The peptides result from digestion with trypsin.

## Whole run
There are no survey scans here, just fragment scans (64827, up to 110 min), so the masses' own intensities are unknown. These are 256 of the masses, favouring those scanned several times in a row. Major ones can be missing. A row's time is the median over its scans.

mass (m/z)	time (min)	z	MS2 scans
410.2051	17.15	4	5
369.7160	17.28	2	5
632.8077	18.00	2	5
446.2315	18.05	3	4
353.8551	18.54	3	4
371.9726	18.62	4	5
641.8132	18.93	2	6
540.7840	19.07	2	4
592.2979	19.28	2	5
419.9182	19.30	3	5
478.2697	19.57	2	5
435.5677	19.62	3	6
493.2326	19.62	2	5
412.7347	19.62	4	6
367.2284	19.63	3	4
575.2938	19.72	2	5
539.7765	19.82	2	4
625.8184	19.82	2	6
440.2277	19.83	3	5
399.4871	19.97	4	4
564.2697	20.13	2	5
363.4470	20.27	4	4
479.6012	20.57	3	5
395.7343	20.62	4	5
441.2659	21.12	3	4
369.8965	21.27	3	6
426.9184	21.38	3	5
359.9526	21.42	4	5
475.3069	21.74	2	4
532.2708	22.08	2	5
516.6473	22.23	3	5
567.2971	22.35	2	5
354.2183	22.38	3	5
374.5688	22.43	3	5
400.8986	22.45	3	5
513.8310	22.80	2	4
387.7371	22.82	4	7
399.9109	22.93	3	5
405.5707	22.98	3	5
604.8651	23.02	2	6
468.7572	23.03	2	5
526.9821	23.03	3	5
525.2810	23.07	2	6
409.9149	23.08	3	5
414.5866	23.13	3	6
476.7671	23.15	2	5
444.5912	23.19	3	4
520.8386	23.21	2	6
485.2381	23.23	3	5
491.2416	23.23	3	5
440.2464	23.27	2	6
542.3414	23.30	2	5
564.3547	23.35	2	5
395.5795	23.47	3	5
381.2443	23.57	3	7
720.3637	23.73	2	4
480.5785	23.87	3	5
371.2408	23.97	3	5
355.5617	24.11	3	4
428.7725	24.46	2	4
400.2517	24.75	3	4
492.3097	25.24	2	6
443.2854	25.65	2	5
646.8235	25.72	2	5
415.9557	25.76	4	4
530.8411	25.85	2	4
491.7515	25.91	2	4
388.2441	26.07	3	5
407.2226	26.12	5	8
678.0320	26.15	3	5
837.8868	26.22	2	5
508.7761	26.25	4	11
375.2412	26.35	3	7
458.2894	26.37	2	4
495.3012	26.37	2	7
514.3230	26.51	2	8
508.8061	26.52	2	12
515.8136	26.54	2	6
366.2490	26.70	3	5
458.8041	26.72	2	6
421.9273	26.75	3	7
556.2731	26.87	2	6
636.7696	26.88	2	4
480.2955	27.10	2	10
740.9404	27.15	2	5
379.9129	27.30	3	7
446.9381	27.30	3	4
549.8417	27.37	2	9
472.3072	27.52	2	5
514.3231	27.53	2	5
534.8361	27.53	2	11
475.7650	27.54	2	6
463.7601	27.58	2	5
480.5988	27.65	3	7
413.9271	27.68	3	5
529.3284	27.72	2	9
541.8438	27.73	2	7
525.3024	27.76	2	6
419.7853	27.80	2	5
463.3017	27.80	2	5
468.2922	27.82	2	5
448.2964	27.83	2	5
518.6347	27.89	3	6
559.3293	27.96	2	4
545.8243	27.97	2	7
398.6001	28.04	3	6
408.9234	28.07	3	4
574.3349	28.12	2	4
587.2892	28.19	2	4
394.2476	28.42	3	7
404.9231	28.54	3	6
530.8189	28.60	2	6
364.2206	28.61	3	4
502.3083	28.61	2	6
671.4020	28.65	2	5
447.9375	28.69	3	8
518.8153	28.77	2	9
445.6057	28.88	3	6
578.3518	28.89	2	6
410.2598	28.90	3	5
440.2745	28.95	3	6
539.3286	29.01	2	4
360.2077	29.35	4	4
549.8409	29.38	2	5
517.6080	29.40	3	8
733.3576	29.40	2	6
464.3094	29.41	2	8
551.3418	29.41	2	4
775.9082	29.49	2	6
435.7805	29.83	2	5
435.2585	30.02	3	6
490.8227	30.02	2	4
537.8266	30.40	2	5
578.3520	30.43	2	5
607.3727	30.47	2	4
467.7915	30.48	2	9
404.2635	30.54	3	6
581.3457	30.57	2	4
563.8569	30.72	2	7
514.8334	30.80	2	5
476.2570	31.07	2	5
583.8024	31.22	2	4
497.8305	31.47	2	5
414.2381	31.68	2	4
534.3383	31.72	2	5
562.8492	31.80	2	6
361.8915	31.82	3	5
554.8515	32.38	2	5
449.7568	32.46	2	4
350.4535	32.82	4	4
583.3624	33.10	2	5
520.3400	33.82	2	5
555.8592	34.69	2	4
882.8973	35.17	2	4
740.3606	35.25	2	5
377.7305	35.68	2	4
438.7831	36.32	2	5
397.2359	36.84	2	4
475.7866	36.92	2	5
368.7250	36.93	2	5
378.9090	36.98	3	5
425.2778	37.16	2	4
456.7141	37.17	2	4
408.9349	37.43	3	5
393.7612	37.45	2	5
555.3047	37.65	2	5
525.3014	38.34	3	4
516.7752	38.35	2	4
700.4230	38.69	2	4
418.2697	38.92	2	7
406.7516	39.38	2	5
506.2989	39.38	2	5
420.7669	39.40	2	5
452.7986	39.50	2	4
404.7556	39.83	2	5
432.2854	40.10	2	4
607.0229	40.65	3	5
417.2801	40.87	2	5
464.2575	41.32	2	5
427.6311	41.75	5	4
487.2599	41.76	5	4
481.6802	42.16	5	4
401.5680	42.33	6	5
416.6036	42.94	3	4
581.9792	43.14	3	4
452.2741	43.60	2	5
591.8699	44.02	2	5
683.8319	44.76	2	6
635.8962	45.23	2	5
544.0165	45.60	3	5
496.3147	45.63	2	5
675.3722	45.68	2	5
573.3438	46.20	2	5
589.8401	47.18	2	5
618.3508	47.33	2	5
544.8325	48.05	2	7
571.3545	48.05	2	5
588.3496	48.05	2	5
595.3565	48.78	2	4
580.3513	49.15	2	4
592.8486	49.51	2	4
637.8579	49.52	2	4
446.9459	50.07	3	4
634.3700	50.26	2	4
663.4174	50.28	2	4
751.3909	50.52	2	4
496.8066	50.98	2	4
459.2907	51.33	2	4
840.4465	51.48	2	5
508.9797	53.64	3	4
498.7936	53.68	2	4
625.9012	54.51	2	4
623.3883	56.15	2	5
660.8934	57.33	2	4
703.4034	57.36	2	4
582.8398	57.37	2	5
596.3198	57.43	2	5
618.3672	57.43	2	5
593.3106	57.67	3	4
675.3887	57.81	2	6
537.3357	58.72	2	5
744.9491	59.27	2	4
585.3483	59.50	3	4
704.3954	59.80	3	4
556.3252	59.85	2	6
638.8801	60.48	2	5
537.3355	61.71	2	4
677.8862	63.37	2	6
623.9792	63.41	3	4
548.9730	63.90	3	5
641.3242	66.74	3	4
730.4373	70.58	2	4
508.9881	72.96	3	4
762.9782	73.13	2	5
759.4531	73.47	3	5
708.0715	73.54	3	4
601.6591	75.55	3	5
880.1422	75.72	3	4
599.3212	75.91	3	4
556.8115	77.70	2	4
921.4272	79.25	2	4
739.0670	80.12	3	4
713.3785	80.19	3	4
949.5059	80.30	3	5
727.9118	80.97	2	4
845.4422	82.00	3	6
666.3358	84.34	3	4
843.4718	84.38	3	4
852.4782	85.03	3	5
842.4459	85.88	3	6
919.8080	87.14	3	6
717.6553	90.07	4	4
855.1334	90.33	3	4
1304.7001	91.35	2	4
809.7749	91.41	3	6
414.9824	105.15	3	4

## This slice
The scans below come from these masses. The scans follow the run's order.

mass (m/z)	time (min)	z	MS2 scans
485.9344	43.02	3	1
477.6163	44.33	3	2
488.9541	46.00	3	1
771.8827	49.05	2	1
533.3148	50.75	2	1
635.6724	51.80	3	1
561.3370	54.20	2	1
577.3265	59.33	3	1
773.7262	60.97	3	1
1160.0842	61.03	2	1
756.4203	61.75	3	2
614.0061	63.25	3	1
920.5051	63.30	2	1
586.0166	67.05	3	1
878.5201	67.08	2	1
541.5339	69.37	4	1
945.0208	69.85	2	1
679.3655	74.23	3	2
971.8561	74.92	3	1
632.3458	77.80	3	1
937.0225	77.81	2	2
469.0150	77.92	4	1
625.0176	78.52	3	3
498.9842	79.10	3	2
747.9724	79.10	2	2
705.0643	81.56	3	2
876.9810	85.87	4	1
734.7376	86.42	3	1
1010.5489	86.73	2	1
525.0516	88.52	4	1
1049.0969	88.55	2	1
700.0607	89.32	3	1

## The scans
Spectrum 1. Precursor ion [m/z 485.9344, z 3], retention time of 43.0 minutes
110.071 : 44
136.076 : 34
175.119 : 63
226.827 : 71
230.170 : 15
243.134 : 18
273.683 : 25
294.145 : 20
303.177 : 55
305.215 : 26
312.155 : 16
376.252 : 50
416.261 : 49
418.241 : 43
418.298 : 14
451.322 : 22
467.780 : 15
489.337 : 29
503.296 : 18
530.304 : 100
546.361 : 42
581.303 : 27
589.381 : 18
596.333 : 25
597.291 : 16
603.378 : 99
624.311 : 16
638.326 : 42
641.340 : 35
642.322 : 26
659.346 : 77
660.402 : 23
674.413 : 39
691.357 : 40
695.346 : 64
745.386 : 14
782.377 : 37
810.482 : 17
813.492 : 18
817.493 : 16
Ions assigned:
  175.119 y1 +R
  418.241 y4 +TAA
  581.303 y5 +Y
  638.326 y6 +G
  695.346 y7 +G
  782.377 y8 +S
  376.252 b1 +(tmtpro)-A
  489.337 b2 +L
  546.361 b3 +G
  603.378 b4 +G
  674.413 b5 +A
  136.076 immonium Y
  305.215 cleaved tag
Proposed peptide: (tmtpro)-ALGGASGGYTAAR (confidence 0.99)

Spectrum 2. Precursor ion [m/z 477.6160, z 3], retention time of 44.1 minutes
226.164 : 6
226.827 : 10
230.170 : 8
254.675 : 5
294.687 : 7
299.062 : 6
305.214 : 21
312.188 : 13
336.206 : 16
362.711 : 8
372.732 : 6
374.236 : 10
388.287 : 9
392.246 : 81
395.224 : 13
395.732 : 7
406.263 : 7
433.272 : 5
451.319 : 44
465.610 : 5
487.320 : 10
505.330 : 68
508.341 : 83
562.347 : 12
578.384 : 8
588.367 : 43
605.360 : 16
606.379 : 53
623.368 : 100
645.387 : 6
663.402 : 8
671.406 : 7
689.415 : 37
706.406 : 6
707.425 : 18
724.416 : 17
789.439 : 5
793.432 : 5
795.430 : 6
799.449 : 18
Ions assigned:
  451.319 y1 +K(tmtpro)
  226.164 y1(2+)
  724.416 y4 +DSA
  362.711 y4(2+)
  392.246 b1 +(tmtpro)-S
  606.379 b3 +TL
  707.425 b4 +T
  505.330 y2-NH3
  706.406 y4-H2O
  588.367 b3-H2O
  689.415 b4-H2O
  578.384 a3
  305.214 cleaved tag
Proposed peptide: (tmtpro)-STLTDSAK(tmtpro) (confidence 0.75) / (tmtpro)-SLTTDSAK(tmtpro) (confidence 0.15)

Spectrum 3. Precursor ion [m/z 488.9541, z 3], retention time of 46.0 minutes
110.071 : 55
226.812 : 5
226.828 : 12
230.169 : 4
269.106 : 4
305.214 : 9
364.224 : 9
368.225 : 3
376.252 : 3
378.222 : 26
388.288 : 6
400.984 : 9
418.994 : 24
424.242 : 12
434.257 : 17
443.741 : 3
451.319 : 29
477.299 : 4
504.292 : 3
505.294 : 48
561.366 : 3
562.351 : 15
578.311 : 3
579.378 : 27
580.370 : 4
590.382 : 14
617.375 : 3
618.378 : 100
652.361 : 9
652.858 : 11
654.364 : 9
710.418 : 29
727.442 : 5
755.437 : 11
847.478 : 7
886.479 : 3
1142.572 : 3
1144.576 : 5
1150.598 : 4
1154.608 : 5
Ions assigned:
  451.319 y1 +K(tmtpro)
  579.378 y2 +Q
  710.418 y3 +M
  847.478 y4 +H
  424.242 y4(2+)
  434.257 b1 +(tmtpro)-E
  505.294 b2 +A
  618.378 b3 +L
  755.437 b4 +H
  378.222 b4(2+)
  886.479 b5 +M
  443.741 b5(2+)
  561.366 y2-H2O
  562.351 y2-NH3
  477.299 a2
  590.382 a3
  727.442 a4
  269.106 internal-HM
  110.071 immonium H
  305.214 cleaved tag
Proposed peptide: (tmtpro)-EALHMQK(tmtpro) (confidence 0.99)

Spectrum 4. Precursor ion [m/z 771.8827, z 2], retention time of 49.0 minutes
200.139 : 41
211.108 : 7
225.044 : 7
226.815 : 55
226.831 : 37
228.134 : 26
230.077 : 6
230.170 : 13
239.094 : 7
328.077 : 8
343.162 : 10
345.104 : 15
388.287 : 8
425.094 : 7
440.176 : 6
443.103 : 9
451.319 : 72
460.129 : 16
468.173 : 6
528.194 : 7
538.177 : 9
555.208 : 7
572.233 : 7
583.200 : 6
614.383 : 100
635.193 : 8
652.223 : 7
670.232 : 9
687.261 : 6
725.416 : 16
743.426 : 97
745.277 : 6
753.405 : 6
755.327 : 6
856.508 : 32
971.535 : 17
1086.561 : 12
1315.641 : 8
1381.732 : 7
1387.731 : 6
Ions assigned:
  451.319 y1 +K(tmtpro)
  614.383 y2 +Y
  743.426 y3 +E
  856.508 y4 +I
  971.535 y5 +D
  1086.561 y6 +D
  1315.641 y8 +DN
  228.134 b2 +NL
  343.162 b3 +D
  572.233 b5 +ND
  687.261 b6 +D
  725.416 y3-H2O
  211.108 b2-NH3
  440.176 b4-NH3
  555.208 b5-NH3
  670.232 b6-NH3
  200.139 a2
  230.077 internal-DN
  345.104 internal-DND
  460.129 internal-DNDD
Proposed peptide: NLDNDDIEYK(tmtpro) (confidence 0.99)

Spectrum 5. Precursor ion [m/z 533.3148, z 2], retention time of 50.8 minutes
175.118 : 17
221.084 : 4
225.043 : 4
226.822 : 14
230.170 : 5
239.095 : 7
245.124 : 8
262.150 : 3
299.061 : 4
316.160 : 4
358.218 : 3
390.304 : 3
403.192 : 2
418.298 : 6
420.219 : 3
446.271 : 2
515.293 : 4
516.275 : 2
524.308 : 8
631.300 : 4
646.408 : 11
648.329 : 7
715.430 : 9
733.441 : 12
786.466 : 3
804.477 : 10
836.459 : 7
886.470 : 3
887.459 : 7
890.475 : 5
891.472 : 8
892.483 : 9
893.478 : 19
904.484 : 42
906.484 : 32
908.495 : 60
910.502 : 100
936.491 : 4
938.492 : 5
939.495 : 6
Ions assigned:
  175.118 y1 +R
  262.150 y2 +S
  420.219 y4 +SA
  648.329 y6 +DL
  418.298 b1 +(tmtpro)-L
  646.408 b3 +DL
  733.441 b4 +S
  804.477 b5 +A
  245.124 y2-NH3
  316.160 y3-NH3
  403.192 y4-NH3
  515.293 y5-H2O
  516.275 y5-NH3
  631.300 y6-NH3
  715.430 b4-H2O
  786.466 b5-H2O
  390.304 a1
  524.308 precursor-H2O(2+)
Proposed peptide: (tmtpro)-LDLSASR (confidence 0.98)

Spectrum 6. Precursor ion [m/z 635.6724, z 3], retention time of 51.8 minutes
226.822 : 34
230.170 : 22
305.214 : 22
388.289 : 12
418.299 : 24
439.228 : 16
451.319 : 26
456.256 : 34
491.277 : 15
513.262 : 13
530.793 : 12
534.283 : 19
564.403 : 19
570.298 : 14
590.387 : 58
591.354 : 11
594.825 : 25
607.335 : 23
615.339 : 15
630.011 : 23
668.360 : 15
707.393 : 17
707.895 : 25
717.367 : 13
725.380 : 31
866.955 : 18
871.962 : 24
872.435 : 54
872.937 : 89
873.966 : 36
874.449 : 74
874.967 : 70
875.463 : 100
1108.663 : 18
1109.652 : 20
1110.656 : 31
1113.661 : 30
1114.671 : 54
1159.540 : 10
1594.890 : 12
Ions assigned:
  456.256 y4
  570.298 y5 +N
  717.367 y6 +F
  1159.540 y10
  530.793 b6(2+)
  594.825 b7(2+) +Q
  668.360 b8(2+) +F
  725.380 b9(2+) +N
  439.228 y4-NH3
  305.214 cleaved tag
Proposed peptide: (tmtpro)-RVWGQEQFNPPSR (confidence 0.90)

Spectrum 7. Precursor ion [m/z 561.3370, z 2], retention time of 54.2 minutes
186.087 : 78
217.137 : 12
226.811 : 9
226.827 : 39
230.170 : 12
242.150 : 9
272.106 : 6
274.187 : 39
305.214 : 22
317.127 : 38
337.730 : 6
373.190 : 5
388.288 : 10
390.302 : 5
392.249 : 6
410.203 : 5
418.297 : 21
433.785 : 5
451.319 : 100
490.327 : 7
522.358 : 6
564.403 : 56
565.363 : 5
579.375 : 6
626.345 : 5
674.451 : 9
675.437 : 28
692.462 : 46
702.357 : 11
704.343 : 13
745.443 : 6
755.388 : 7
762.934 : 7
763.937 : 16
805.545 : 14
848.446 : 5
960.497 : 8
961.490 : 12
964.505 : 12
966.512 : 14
Ions assigned:
  451.319 y1 +K(tmtpro)
  564.403 y2 +L
  692.462 y3 +Q
  805.545 y4 +I
  186.087 b2 +GQ
  317.127 b3 +M
  674.451 y3-H2O
  675.437 y3-NH3
  242.150 internal-IQ
  373.190 internal-QMI
  305.214 cleaved tag
Proposed peptide: GQMIQLK(tmtpro) (confidence 0.99)

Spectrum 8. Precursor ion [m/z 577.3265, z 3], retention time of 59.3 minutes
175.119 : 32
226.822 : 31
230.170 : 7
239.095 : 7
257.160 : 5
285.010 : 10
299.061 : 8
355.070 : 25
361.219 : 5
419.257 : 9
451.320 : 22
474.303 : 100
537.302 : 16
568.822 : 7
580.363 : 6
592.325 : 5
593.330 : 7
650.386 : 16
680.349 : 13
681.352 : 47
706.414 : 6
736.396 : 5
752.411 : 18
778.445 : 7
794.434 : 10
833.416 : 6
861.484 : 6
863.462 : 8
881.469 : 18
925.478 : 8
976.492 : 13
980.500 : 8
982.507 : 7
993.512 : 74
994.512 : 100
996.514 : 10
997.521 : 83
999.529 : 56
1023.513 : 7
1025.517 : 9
Ions assigned:
  451.320 y1 +K(tmtpro)
  580.363 y2 +E
  752.411 y4 +GD
  537.302 b2 +(tmtpro)-MT
  650.386 b3 +I
  778.445 b4 +Q
  861.484 b5-H2O
Proposed peptide: (tmtpro)-MTIQTVGDEK(tmtpro) (confidence 0.90)
Further peaks fit a co-eluting peptide: (tmtpro)-NFDLSVR (2+, m/z 577.83): y1 175.119, y3 361.219, y4 474.303, b3 681.352, y6 736.396, b4 794.434, b5 881.469

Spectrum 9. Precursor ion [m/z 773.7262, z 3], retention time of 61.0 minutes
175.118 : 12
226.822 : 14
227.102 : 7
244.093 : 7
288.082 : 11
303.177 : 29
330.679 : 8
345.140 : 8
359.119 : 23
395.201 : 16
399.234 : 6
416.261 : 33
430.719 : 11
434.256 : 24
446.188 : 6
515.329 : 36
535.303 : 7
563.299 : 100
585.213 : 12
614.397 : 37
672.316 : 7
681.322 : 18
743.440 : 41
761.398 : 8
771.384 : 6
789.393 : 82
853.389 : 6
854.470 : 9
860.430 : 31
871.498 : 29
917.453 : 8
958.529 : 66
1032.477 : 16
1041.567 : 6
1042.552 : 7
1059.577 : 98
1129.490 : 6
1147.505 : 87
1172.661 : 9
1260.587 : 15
Ions assigned:
  175.118 y1 +R
  303.177 y3 +GA
  416.261 y4 +L
  515.329 y5 +V
  614.397 y6 +V
  743.440 y7 +E
  871.498 y8 +Q
  958.529 y9 +S
  1059.577 y10 +T
  1172.661 y11 +I
  434.256 b1 +(tmtpro)-E
  563.299 b2 +E
  789.393 b4 +PE
  860.430 b5 +A
  917.453 b6 +G
  1032.477 b7 +D
  1147.505 b8 +D
  1260.587 b9 +I
  399.234 y4-NH3
  854.470 y8-NH3
  1041.567 y10-H2O
  1042.552 y10-NH3
  771.384 b4-H2O
  1129.490 b8-H2O
  535.303 a2
  761.398 a4
  227.102 internal-EP
  244.093 internal-AGD
  288.082 internal-GDD
  345.140 internal-SQE
  359.119 internal-AGDD
  446.188 internal-TSQE
  585.213 internal-PEAGDD
Proposed peptide: (tmtpro)-EEPEAGDDITSQEVVLGAR (confidence 0.99)

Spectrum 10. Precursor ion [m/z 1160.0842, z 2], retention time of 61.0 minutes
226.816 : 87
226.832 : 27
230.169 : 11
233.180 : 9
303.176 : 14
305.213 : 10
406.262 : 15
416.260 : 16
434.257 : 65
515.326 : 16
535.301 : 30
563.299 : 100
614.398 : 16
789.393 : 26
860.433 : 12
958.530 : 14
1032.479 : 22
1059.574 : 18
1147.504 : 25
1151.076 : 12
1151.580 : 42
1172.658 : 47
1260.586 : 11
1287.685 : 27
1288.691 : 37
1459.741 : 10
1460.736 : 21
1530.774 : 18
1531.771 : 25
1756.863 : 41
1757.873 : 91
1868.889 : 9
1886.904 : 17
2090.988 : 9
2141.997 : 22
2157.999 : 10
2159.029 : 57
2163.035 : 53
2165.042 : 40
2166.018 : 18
The same neutral mass as scan 9, in a different charge state and at about the same time. The peaks in common include scan 9's b9, y3, y4, y5, y6, y9, y10 and y11.
Ions assigned:
  303.176 y3 +GAR
  416.260 y4 +L
  515.326 y5 +V
  614.398 y6 +V
  958.530 y9 +SQE
  1059.574 y10 +T
  1172.658 y11 +I
  1287.685 y12 +D
  1459.741 y14 +GD
  1530.774 y15 +A
  1756.863 y17 +PE
  434.257 b1 +(tmtpro)-E
  563.299 b2 +E
  789.393 b4 +PE
  860.433 b5 +A
  1032.479 b7 +GD
  1147.504 b8 +D
  1260.586 b9 +I
  1868.889 y18-NH3
  406.262 a1
  535.301 a2
  1151.076 precursor-H2O(2+)
  1151.580 precursor-NH3(2+)
  305.213 cleaved tag
  1288.691 y12 isotope
  1531.771 y15 isotope
Proposed peptide: (tmtpro)-EEPEAGDDITSQEVVLGAR (confidence 0.99)

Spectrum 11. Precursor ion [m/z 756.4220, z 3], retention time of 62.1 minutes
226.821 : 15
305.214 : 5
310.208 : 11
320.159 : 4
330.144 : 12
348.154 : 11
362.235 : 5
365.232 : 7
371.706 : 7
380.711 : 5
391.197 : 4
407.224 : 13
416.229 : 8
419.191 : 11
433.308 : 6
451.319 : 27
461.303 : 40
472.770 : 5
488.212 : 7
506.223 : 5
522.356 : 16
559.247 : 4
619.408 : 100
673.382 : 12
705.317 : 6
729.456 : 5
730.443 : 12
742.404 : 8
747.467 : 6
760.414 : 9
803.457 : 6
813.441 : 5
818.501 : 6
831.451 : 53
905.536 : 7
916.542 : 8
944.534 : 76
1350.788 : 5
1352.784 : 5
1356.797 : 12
Ions assigned:
  451.319 y1 +K(tmtpro)
  522.356 y2 +A
  619.408 y3 +P
  310.208 y3(2+)
  747.467 y4 +Q
  818.501 y5 +A
  905.536 y6 +S
  362.235 b1 +(tmtpro)-G
  461.303 b2 +V
  673.382 b4 +PD
  760.414 b5 +S
  831.451 b6 +A
  944.534 b7 +L
  729.456 y4-H2O
  730.443 y4-NH3
  742.404 b5-H2O
  813.441 b6-H2O
  433.308 a2
  803.457 a6
  916.542 a7
  330.144 internal-PSY-H2O
  348.154 internal-PSY
  419.191 internal-PSYA
  506.223 internal-PSYAS
  305.214 cleaved tag
Proposed peptide: (tmtpro)-GVPDSALPSYASAQPAK(tmtpro) (confidence 0.99)

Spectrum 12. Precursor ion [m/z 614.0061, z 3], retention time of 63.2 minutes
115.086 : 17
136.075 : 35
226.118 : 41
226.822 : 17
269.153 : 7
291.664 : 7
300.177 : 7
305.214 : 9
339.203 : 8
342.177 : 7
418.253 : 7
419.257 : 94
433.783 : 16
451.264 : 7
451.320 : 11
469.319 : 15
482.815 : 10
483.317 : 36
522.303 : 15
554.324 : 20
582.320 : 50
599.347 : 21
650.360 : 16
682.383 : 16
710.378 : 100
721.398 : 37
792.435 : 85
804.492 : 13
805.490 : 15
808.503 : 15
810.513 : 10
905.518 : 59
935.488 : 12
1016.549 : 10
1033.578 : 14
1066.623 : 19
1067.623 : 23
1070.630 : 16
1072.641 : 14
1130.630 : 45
Ions assigned:
  451.264 y3 +LYR
  522.303 y4 +A
  650.360 y5 +Q
  721.398 y6 +A
  792.435 y7 +A
  905.518 y8 +I
  1033.578 y9 +Q
  1130.630 y10 +P
  419.257 b1 +(tmtpro)-N
  582.320 b2 +Y
  710.378 b3 +Q
  935.488 b5 +PQ
  1016.549 y9-NH3
  554.324 a2
  682.383 a3
  226.118 internal-QP
  339.203 internal-PQI
  342.177 internal-AAQA
  136.075 immonium Y
  305.214 cleaved tag
Proposed peptide: (tmtpro)-NYQPQIAAQALYR (confidence 0.99)

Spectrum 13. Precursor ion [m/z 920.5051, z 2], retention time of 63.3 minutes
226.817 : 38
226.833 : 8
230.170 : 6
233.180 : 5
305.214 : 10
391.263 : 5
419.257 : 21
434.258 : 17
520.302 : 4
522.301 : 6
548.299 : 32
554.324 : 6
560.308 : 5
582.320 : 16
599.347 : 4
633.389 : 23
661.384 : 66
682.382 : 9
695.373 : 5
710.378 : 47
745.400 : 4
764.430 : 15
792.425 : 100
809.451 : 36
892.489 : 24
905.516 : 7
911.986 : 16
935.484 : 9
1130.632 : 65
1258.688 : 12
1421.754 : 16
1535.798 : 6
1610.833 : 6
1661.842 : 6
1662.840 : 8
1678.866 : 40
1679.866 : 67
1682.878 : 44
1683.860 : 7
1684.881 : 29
The same neutral mass as scan 12, at another charge and at about the same time. The peaks in common include scan 12's b1, b2, b3, b5, y4, y8 and y10.
Ions assigned:
  522.301 y4
  905.516 y8
  1130.632 y10 +PQ
  1258.688 y11 +Q
  1421.754 y12 +Y
  419.257 b1 +(tmtpro)-N
  582.320 b2 +Y
  710.378 b3 +Q
  935.484 b5 +PQ
  391.263 a1
  554.324 a2
  682.382 a3
  911.986 precursor-NH3(2+)
  305.214 cleaved tag
Proposed peptide: (tmtpro)-NYQPQIAAQALYR (confidence 0.99)

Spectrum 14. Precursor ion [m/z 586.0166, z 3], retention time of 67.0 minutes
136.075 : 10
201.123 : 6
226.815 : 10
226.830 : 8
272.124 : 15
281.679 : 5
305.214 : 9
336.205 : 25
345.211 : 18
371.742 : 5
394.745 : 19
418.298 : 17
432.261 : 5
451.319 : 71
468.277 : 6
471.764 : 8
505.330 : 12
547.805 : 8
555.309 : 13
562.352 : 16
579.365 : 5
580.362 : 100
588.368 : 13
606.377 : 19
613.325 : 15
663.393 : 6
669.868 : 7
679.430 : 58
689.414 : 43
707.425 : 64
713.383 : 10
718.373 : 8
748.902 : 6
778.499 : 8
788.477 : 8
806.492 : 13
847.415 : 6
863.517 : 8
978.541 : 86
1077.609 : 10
Ions assigned:
  451.319 y1 +K(tmtpro)
  580.362 y2 +E
  679.430 y3 +V
  778.499 y4 +V
  669.868 y10(2+)
  418.298 b1 +(tmtpro)-L
  505.330 b2 +S
  606.377 b3 +T
  707.425 b4 +T
  806.492 b5 +V
  863.517 b6 +G
  978.541 b7 +D
  1077.609 b8 +V
  562.352 y2-H2O
  281.679 y2-H2O(2+)
  588.368 b3-H2O
  689.414 b4-H2O
  788.477 b5-H2O
  201.123 internal-TV
  272.124 internal-VGD
  305.214 cleaved tag
Proposed peptide: (tmtpro)-LSTTVGDVVEK(tmtpro) (confidence 0.99)

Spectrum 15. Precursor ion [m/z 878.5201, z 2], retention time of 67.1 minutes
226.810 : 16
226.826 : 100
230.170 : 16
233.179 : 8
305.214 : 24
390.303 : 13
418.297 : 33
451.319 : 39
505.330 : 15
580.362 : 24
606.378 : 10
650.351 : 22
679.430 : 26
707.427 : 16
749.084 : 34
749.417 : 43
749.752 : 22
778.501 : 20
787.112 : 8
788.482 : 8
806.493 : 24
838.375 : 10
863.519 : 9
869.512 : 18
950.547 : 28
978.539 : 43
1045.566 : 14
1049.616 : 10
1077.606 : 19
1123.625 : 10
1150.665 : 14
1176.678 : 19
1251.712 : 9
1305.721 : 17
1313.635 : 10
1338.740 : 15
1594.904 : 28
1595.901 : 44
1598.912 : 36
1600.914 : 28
Same neutral mass as scan 14, in a different charge state and at about the same time. Shared peaks include that scan's b5, b6, b7, b8, y1, y2, y3 and y4.
Ions assigned:
  451.319 y1 +K(tmtpro)
  580.362 y2 +E
  679.430 y3 +V
  778.501 y4 +V
  950.547 y6 +GD
  1049.616 y7 +V
  1150.665 y8 +T
  1251.712 y9 +T
  1338.740 y10 +S
  418.297 b1 +(tmtpro)-L
  505.330 b2 +S
  606.378 b3 +T
  707.427 b4 +T
  806.493 b5 +V
  863.519 b6 +G
  978.539 b7 +D
  1077.606 b8 +V
  1176.678 b9 +V
  1305.721 b10 +E
  788.482 b5-H2O
  390.303 a1
  869.512 precursor-H2O(2+)
  305.214 cleaved tag
Proposed peptide: (tmtpro)-LSTTVGDVVEK(tmtpro) (confidence 0.99)

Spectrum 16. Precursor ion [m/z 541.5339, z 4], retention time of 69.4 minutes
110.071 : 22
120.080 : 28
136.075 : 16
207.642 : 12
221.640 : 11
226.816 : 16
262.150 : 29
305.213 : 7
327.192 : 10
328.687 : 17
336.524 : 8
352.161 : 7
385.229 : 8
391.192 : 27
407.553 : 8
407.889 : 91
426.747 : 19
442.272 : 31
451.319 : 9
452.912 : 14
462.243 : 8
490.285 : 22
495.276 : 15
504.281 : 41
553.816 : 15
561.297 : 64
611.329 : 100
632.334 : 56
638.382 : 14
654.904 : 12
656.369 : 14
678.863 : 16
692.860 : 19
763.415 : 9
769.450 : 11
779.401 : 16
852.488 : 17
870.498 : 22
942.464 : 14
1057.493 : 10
Ions assigned:
  262.150 y2 +SR
  391.192 y3 +E
  504.281 y4 +I
  561.297 y5 +G
  632.334 y6 +A
  779.401 y7 +F
  942.464 y8 +Y
  1057.493 y9 +D
  442.272 b1 +(tmtpro)-H
  221.640 b1(2+)
  656.369 b3 +VD
  328.687 b3(2+)
  769.450 b4 +L
  385.229 b4(2+)
  870.498 b5 +T
  336.524 b6(3+) +H
  553.816 b7(2+) +V
  611.329 b8(2+) +D
  407.889 b8(3+)
  692.860 b9(2+) +Y
  462.243 b9(3+)
  852.488 b5-H2O
  426.747 b5-H2O(2+)
  495.276 b6-H2O(2+)
  352.161 internal-HVD
  110.071 immonium H
  120.080 immonium F
  136.075 immonium Y
  305.213 cleaved tag
Proposed peptide: (tmtpro)-HVDLTHVDYFAGIESR (confidence 0.99)

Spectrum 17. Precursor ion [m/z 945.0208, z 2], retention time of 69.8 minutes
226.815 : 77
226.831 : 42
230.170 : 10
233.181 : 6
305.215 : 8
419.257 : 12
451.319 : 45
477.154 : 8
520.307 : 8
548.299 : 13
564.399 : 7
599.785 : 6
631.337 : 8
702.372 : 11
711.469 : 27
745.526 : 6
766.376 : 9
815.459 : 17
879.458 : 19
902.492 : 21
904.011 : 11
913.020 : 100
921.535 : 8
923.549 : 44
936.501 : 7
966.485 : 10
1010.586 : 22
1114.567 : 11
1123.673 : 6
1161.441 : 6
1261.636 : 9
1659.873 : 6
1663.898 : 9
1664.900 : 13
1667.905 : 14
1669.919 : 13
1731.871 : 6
Ions assigned:
  451.319 y1 +K(tmtpro)
  564.399 y2 +I
  711.469 y3 +F
  923.549 y5 +PD
  1010.586 y6 +S
  1123.673 y7 +L
  419.257 b1 +(tmtpro)-N
  548.299 b2 +E
  766.376 b4 +M(ox)A
  879.458 b5 +L
  966.485 b6 +S
  631.337 b3-CH4SO
  702.372 b4-CH4SO
  815.459 b5-CH4SO
  902.492 b6-CH4SO
  1114.567 b8-CH4SO
  1261.636 b9-CH4SO
  520.307 a2
  913.020 precursor-CH4SO(2+)
  936.501 precursor-NH3(2+)
  305.215 cleaved tag
Proposed peptide: (tmtpro)-NEM(ox)ALSPDFIK(tmtpro) (confidence 0.99)

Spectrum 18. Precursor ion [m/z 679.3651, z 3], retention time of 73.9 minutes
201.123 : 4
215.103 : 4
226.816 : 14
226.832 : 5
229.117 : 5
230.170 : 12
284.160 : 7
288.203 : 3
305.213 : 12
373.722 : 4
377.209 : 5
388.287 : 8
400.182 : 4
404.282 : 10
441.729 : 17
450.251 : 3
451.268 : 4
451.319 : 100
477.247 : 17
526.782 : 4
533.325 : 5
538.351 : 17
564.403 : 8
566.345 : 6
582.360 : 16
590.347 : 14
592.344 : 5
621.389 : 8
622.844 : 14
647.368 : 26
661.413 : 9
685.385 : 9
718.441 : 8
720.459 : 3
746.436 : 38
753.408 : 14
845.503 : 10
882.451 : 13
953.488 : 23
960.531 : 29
Ions assigned:
  451.319 y1 +K(tmtpro)
  538.351 y2 +S
  685.385 y3 +M(ox)
  404.282 b1 +(tmtpro)-V
  590.347 b3 +DA
  753.408 b4 +Y
  882.451 b5 +E
  953.488 b6 +A
  621.389 y3-CH4SO
  720.459 y4-CH4SO
  305.213 cleaved tag
Proposed peptide: (tmtpro)-VDAYEAVEAVM(ox)SK(tmtpro) (confidence 0.99)

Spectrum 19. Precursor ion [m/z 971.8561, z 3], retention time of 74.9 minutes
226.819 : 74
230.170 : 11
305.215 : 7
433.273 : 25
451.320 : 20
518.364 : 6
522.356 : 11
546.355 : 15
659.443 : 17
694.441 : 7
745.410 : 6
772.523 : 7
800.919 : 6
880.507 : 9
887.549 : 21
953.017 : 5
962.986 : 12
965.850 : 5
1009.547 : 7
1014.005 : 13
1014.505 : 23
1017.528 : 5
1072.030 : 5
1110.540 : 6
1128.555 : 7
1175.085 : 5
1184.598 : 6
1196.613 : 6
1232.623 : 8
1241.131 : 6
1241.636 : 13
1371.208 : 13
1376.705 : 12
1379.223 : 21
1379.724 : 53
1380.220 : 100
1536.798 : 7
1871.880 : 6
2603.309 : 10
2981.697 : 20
Ions assigned:
  451.320 y1 +K(tmtpro)
  522.356 y2 +A
  694.441 y4 +TA
  880.507 y6 +GE
  1009.547 y7 +E
  1014.005 y15(2+)
  1184.598 y18(2+) +LLD
  1241.131 y19(2+) +I
  433.273 b1 +(tmtpro)-Q
  546.355 b2 +I
  659.443 b3 +L
  772.523 b4 +L
  887.549 b5 +D
  953.017 b13(2+)
  1017.528 b14(2+) +E
  1196.613 b18(2+)
  1232.623 y19-NH3(2+)
  518.364 a2
  965.850 precursor-H2O(3+)
  305.215 cleaved tag
  1014.505 y15(2+) isotope
  1241.636 y19(2+) isotope
Proposed peptide: (tmtpro)-QILLDTYYGRDYVEGETAAK(tmtpro) (confidence 0.99)

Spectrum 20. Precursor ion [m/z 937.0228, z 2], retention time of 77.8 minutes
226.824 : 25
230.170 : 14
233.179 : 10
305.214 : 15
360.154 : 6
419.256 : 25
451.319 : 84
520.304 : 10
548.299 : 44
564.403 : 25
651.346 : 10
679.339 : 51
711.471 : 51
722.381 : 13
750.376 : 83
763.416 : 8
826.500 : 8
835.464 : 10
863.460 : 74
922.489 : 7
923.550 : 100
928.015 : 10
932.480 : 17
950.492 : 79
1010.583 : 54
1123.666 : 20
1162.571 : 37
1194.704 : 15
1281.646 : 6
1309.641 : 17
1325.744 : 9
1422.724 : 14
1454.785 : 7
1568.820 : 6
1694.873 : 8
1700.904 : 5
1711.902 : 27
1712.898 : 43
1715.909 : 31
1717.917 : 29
Relative to scan 17, the neutral mass is about 16.00 Da lighter. The peaks in common include that scan's b1, b2, y1, y2, y3, y5, y6 and y7. Moved by the same mass: that scan's b4 to 750.376, b5 to 863.460, b6 to 950.492.
Ions assigned:
  451.319 y1 +K(tmtpro)
  564.403 y2 +I
  711.471 y3 +F
  826.500 y4 +D
  923.550 y5 +P
  1010.583 y6 +S
  1123.666 y7 +L
  1194.704 y8 +A
  1325.744 y9 +M
  1454.785 y10 +E
  419.256 b1 +(tmtpro)-N
  548.299 b2 +E
  679.339 b3 +M
  750.376 b4 +A
  863.460 b5 +L
  950.492 b6 +S
  1162.571 b8 +PD
  1309.641 b9 +F
  1422.724 b10 +I
  932.480 b6-H2O
  520.304 a2
  651.346 a3
  722.381 a4
  835.464 a5
  1281.646 a9
  928.015 precursor-H2O(2+)
  360.154 internal-PDF
  305.214 cleaved tag
Proposed peptide: (tmtpro)-NEMALSPDFIK(tmtpro) (confidence 0.99)

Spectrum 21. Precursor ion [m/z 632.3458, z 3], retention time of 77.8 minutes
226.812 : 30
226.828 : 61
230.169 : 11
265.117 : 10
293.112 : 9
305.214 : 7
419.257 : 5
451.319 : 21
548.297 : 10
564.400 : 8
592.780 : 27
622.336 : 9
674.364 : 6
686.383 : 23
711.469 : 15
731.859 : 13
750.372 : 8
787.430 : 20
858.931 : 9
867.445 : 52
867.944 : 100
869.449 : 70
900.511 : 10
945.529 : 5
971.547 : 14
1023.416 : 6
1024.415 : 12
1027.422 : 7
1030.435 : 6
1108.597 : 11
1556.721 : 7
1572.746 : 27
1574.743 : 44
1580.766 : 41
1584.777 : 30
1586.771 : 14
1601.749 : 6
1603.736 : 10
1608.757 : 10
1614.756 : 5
Ions assigned:
  451.319 y1 +K(tmtpro)
  564.400 y2 +I
  711.469 y3 +F
  945.529 y5 +PD(na)
  674.364 y9(2+)
  419.257 b1 +(tmtpro)-N
  548.297 b2 +E
  750.372 b4 +MA
  305.214 cleaved tag
Proposed peptide: (tmtpro)-NEMALSPDFIK(tmtpro) with a sodium ion in place of a proton (+21.982 Da); the site is not settled (confidence 0.40)

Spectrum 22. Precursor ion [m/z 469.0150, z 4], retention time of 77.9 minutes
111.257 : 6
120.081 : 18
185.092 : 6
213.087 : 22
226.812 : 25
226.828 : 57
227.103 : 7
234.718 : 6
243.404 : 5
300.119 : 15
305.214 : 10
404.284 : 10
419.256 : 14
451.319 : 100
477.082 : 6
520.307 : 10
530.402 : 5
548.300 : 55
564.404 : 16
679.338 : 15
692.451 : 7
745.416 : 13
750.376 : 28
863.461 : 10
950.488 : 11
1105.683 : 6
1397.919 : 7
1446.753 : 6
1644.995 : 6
Same neutral mass as scan 20, at another charge and at about the same time. Shared peaks include that scan's b1, b2, b3, b4, b5, b6, y1 and y2.
Ions assigned:
  451.319 y1 +K(tmtpro)
  564.404 y2 +I
  419.256 b1 +(tmtpro)-N
  548.300 b2 +E
  679.338 b3 +M
  750.376 b4 +A
  863.461 b5 +L
  950.488 b6 +S
  520.307 a2
  185.092 internal-SP
  213.087 internal-PD
  300.119 internal-SPD
  120.081 immonium F
  305.214 cleaved tag
Proposed peptide: (tmtpro)-NEMALSPDFIK(tmtpro) (confidence 0.99)

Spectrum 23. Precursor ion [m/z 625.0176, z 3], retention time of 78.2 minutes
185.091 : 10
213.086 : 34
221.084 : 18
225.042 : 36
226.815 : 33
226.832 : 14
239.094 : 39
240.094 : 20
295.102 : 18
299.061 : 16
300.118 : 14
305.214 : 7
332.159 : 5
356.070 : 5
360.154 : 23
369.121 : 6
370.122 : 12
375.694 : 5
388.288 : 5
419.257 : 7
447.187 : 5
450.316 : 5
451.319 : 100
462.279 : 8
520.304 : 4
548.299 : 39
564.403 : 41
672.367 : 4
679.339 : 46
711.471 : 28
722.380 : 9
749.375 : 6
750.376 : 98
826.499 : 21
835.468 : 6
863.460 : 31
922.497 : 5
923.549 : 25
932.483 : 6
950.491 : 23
The same neutral mass as scan 20, in a different charge state and at about the same time. The peaks in common include scan 20's b4, b5, b6, y1, y2, y3, y4 and y5.
Ions assigned:
  451.319 y1 +K(tmtpro)
  564.403 y2 +I
  711.471 y3 +F
  826.499 y4 +D
  923.549 y5 +P
  462.279 y5(2+)
  419.257 b1 +(tmtpro)-N
  548.299 b2 +E
  679.339 b3 +M
  750.376 b4 +A
  863.460 b5 +L
  950.491 b6 +S
  932.483 b6-H2O
  520.304 a2
  722.380 a4
  835.468 a5
  922.497 a6
  185.091 internal-SP
  213.086 internal-PD
  300.118 internal-SPD
  360.154 internal-PDF
  447.187 internal-SPDF
  305.214 cleaved tag
Proposed peptide: (tmtpro)-NEMALSPDFIK(tmtpro) (confidence 0.99)

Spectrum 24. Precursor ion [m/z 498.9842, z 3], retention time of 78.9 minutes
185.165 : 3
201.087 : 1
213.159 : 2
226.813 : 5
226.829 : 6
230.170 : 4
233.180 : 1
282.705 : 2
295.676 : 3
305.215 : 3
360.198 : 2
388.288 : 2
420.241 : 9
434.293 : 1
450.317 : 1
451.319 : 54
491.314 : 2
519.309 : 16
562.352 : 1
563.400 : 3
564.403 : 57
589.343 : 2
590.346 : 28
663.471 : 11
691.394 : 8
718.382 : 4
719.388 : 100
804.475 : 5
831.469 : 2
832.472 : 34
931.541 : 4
Ions assigned:
  451.319 y1 +K(tmtpro)
  564.403 y2 +L
  282.705 y2(2+)
  663.471 y3 +V
  420.241 b1 +(tmtpro)-D
  519.309 b2 +V
  590.346 b3 +A
  719.388 b4 +E
  832.472 b5 +L
  931.541 b6 +V
  434.293 y1-NH3
  491.314 a2
  562.352 a3
  691.394 a4
  804.475 a5
  185.165 internal-LV-CO
  201.087 internal-AE
  213.159 internal-LV
  305.215 cleaved tag
Proposed peptide: (tmtpro)-DVAELVLK(tmtpro) (confidence 0.99)

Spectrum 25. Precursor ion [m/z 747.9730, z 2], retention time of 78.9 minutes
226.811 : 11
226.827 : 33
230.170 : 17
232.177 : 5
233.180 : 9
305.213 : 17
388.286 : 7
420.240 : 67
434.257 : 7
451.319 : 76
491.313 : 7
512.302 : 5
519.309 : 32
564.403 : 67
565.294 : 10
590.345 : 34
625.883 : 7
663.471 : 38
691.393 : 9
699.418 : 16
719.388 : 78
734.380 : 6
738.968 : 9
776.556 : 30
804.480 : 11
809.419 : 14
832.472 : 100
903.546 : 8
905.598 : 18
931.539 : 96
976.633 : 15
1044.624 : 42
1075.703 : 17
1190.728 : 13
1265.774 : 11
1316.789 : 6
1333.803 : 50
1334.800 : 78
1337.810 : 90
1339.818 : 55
The same neutral mass as scan 24, at another charge and at about the same time. Recurring here: scan 24's b2, b3, b4, b5, b6, y1, y2 and y3.
Ions assigned:
  451.319 y1 +K(tmtpro)
  564.403 y2 +L
  663.471 y3 +V
  776.556 y4 +L
  905.598 y5 +E
  976.633 y6 +A
  1075.703 y7 +V
  420.240 b1 +(tmtpro)-D
  519.309 b2 +V
  590.345 b3 +A
  719.388 b4 +E
  832.472 b5 +L
  931.539 b6 +V
  1044.624 b7 +L
  491.313 a2
  691.393 a4
  804.480 a5
  903.546 a6
  738.968 precursor-H2O(2+)
  305.213 cleaved tag
Proposed peptide: (tmtpro)-DVAELVLK(tmtpro) (confidence 0.99)

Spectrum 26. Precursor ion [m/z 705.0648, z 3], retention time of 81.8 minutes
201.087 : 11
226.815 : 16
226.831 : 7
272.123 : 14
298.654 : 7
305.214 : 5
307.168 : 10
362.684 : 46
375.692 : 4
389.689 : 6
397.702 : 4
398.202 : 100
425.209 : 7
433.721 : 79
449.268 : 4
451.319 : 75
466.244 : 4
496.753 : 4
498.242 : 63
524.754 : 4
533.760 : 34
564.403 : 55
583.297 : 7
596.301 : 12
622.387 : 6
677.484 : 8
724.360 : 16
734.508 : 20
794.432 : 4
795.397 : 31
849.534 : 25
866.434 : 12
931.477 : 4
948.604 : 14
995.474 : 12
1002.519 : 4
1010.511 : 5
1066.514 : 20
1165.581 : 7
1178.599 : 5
Ions assigned:
  451.319 y1 +K(tmtpro)
  564.403 y2 +I
  677.484 y3 +L
  734.508 y4 +G
  849.534 y5 +D
  948.604 y6 +V
  449.268 b2 +(tmtpro)-SG
  596.301 b3 +M(ox)
  724.360 b4 +Q
  795.397 b5 +A
  866.434 b6 +A
  995.474 b7 +E
  1066.514 b8 +A
  1165.581 b9 +V
  931.477 b7-CH4SO
  1002.519 b8-CH4SO
  201.087 internal-AE
  272.123 internal-AAE
  305.214 cleaved tag
Proposed peptide: (tmtpro)-SGM(ox)QAAEAVVDGLIK(tmtpro) (confidence 0.99)

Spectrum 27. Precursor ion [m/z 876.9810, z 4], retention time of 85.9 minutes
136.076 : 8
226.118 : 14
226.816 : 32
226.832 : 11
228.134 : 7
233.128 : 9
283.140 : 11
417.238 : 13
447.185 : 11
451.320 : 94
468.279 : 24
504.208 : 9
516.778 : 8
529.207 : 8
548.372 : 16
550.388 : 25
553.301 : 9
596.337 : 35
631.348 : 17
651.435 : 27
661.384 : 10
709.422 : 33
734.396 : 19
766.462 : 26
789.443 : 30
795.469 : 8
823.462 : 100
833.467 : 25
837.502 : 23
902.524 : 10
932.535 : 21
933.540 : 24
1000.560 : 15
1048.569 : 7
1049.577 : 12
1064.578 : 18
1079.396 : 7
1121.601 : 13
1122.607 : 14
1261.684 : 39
Ions assigned:
  1261.684 y11
  631.348 y11(2+)
  596.337 y16(3+)
  661.384 b3 +(tmtpro)-IQD
  789.443 b5 +AG
  902.524 b6 +L
  1049.577 y9-H2O
Proposed peptide: (tmtpro)-IQDAGLSQISVTNSAINNLPPDVDLVITHR (confidence 0.60)
Further peaks fit a co-eluting peptide: (tmtpro)-YQLNPQGMDTSNMDVFVQQYADTVK(tmtpro) (4+, m/z 875.94): y1 451.320, y2 550.388, y3 651.435, b3 709.422, y4 766.462, b4 823.462, y5 837.502, y6 1000.560, b6 1048.569

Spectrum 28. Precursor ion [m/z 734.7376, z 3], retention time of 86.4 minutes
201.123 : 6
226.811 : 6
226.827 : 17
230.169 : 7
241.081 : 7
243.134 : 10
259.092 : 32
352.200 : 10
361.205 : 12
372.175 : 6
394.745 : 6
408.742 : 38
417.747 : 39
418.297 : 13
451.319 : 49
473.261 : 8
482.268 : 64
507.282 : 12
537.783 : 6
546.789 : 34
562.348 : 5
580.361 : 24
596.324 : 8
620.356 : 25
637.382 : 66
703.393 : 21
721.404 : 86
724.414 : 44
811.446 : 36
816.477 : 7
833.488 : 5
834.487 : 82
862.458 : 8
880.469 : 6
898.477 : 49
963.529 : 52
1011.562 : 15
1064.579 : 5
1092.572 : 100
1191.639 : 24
Ions assigned:
  451.319 y1 +K(tmtpro)
  580.361 y2 +E
  637.382 y3 +G
  724.414 y4 +S
  811.446 y5 +S
  898.477 y6 +S
  1011.562 y7 +L
  418.297 b1 +(tmtpro)-L
  620.356 b3 +SD
  721.404 b4 +T
  834.487 b5 +L
  963.529 b6 +E
  1092.572 b7 +E
  1191.639 b8 +V
  562.348 y2-H2O
  880.469 y6-H2O
  703.393 b4-H2O
  816.477 b5-H2O
  1064.579 a7
  201.123 internal-LS
  241.081 internal-EE-H2O
  243.134 internal-LE
  259.092 internal-EE
  372.175 internal-LEE
Proposed peptide: (tmtpro)-LSDTLEEVLSSSGEK(tmtpro) (confidence 0.99)

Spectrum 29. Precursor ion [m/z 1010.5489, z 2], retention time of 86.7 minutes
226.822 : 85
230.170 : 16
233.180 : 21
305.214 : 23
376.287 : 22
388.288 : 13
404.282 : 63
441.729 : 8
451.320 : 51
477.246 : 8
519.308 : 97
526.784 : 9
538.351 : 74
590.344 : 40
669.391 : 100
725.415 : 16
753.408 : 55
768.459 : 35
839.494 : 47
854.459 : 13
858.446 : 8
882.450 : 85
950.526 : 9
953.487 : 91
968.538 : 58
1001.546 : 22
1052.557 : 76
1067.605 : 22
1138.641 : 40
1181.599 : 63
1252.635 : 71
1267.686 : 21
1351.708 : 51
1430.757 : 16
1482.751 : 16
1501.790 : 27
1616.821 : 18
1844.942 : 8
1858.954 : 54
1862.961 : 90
Compared with scan 18, the neutral mass is about 15.99 Da lighter. The peaks in common include scan 18's b1, b3, b4, b5, b6, y1 and y2. Shifted by that mass: scan 18's y3 to 669.391.
Ions assigned:
  451.320 y1 +K(tmtpro)
  538.351 y2 +S
  669.391 y3 +M
  768.459 y4 +V
  839.494 y5 +A
  968.538 y6 +E
  1067.605 y7 +V
  1138.641 y8 +A
  1267.686 y9 +E
  1430.757 y10 +Y
  1501.790 y11 +A
  1616.821 y12 +D
  404.282 b1 +(tmtpro)-V
  519.308 b2 +D
  590.344 b3 +A
  753.408 b4 +Y
  882.450 b5 +E
  953.487 b6 +A
  1052.557 b7 +V
  1181.599 b8 +E
  1252.635 b9 +A
  1351.708 b10 +V
  1482.751 b11 +M
  950.526 y6-H2O
  376.287 a1
  725.415 a4
  854.459 a5
  1001.546 precursor-H2O(2+)
  305.214 cleaved tag
Proposed peptide: (tmtpro)-VDAYEAVEAVMSK(tmtpro) (confidence 0.99)

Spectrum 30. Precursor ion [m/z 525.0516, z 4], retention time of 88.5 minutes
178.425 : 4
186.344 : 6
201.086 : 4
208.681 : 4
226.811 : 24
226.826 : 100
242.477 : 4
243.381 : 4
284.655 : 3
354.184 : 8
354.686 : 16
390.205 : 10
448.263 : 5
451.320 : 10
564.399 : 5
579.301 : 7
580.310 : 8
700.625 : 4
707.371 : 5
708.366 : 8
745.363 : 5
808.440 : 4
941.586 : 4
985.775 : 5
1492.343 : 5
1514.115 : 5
Against scan 26, this peptide measures about 16.00 Da lighter. The peaks in common include that scan's y1 and y2. Shifted by that mass: that scan's b3 to 580.310, b4 to 708.366.
Ions assigned:
  451.320 y1 +K(tmtpro)
  564.399 y2 +I
  580.310 b3 +(tmtpro)-SGM
  708.366 b4 +Q
Proposed peptide: (tmtpro)-SGMQAAEAVVDGLIK(tmtpro) (confidence 0.90)

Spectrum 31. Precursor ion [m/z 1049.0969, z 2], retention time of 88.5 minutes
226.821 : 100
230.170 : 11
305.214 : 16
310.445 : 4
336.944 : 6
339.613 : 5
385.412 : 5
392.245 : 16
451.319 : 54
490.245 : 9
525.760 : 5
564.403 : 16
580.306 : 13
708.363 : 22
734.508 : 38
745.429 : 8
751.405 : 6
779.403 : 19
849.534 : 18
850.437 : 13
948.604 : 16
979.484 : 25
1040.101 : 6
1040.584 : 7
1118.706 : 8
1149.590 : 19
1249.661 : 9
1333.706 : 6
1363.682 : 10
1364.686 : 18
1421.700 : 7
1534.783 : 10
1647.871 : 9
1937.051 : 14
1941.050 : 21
Same neutral mass as scan 30, in a different charge state and at about the same time. Recurring here: that scan's b3, b4, y1 and y2.
Ions assigned:
  451.319 y1 +K(tmtpro)
  564.403 y2 +I
  734.508 y4 +GL
  849.534 y5 +D
  948.604 y6 +V
  1118.706 y8 +AV
  392.245 b1 +(tmtpro)-S
  580.306 b3 +GM
  708.363 b4 +Q
  779.403 b5 +A
  850.437 b6 +A
  979.484 b7 +E
  1149.590 b9 +AV
  1363.682 b11 +VD
  751.405 a5
  1040.584 precursor-NH3(2+)
  305.214 cleaved tag
Proposed peptide: (tmtpro)-SGMQAAEAVVDGLIK(tmtpro) (confidence 0.99)

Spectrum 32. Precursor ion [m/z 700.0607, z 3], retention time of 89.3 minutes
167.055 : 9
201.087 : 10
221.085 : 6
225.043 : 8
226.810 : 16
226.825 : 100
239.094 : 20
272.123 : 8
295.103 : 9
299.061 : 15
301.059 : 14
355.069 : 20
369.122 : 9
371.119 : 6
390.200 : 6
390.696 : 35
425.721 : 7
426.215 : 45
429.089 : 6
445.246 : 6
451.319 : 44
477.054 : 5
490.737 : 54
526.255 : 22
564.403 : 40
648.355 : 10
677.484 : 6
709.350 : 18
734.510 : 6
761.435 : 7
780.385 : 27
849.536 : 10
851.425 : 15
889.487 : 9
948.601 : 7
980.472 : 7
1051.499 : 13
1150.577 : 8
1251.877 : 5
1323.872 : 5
Relative to scan 31, the neutral mass is about 0.98 Da heavier. Recurring here: that scan's y1, y2, y4, y5 and y6. Moved by the same mass: that scan's b4 to 709.350, b5 to 780.385, b6 to 851.425, b7 to 980.472, b9 to 1150.577.
Ions assigned:
  451.319 y1 +K(tmtpro)
  564.403 y2 +I
  677.484 y3 +L
  734.510 y4 +G
  849.536 y5 +D
  948.601 y6 +V
  709.350 b4
  780.385 b5 +A
  851.425 b6 +A
  980.472 b7 +E
  1051.499 b8 +A
  1150.577 b9 +V
  272.123 internal-Q(deam)AA
Proposed peptide: (tmtpro)-SGMQ(deam)AAEAVVDGLIK(tmtpro) (confidence 0.90)

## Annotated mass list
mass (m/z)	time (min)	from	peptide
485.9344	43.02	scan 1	(tmtpro)-ALGGASGGYTAAR
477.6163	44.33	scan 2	(tmtpro)-STLTDSAK(tmtpro) (uncertain)
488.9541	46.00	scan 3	(tmtpro)-EALHMQK(tmtpro)
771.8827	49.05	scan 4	NLDNDDIEYK(tmtpro)
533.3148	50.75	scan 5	(tmtpro)-LDLSASR
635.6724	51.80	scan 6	(tmtpro)-RVWGQEQFNPPSR
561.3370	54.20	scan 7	GQMIQLK(tmtpro)
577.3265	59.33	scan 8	(tmtpro)-MTIQTVGDEK(tmtpro)
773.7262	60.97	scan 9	(tmtpro)-EEPEAGDDITSQEVVLGAR
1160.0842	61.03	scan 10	(tmtpro)-EEPEAGDDITSQEVVLGAR
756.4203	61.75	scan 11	(tmtpro)-GVPDSALPSYASAQPAK(tmtpro)
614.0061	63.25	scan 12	(tmtpro)-NYQPQIAAQALYR
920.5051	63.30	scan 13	(tmtpro)-NYQPQIAAQALYR
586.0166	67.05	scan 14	(tmtpro)-LSTTVGDVVEK(tmtpro)
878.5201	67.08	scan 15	(tmtpro)-LSTTVGDVVEK(tmtpro)
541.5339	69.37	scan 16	(tmtpro)-HVDLTHVDYFAGIESR
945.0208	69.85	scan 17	(tmtpro)-NEM(ox)ALSPDFIK(tmtpro)
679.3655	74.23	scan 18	(tmtpro)-VDAYEAVEAVM(ox)SK(tmtpro)
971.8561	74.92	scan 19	(tmtpro)-QILLDTYYGRDYVEGETAAK(tmtpro)
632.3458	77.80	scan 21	(tmtpro)-NEMALSPDFIK(tmtpro) with a sodium ion in place of a proton (+21.982 Da) (unlocalised) (only a guess)
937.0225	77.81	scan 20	(tmtpro)-NEMALSPDFIK(tmtpro)
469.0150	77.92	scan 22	(tmtpro)-NEMALSPDFIK(tmtpro)
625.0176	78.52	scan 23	(tmtpro)-NEMALSPDFIK(tmtpro)
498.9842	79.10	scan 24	(tmtpro)-DVAELVLK(tmtpro)
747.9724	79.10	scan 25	(tmtpro)-DVAELVLK(tmtpro)
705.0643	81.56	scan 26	(tmtpro)-SGM(ox)QAAEAVVDGLIK(tmtpro)
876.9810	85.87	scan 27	(tmtpro)-IQDAGLSQISVTNSAINNLPPDVDLVITHR (uncertain)
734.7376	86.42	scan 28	(tmtpro)-LSDTLEEVLSSSGEK(tmtpro)
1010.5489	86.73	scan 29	(tmtpro)-VDAYEAVEAVMSK(tmtpro)
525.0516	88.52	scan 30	(tmtpro)-SGMQAAEAVVDGLIK(tmtpro)
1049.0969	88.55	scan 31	(tmtpro)-SGMQAAEAVVDGLIK(tmtpro)
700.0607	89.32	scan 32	(tmtpro)-SGMQ(deam)AAEAVVDGLIK(tmtpro)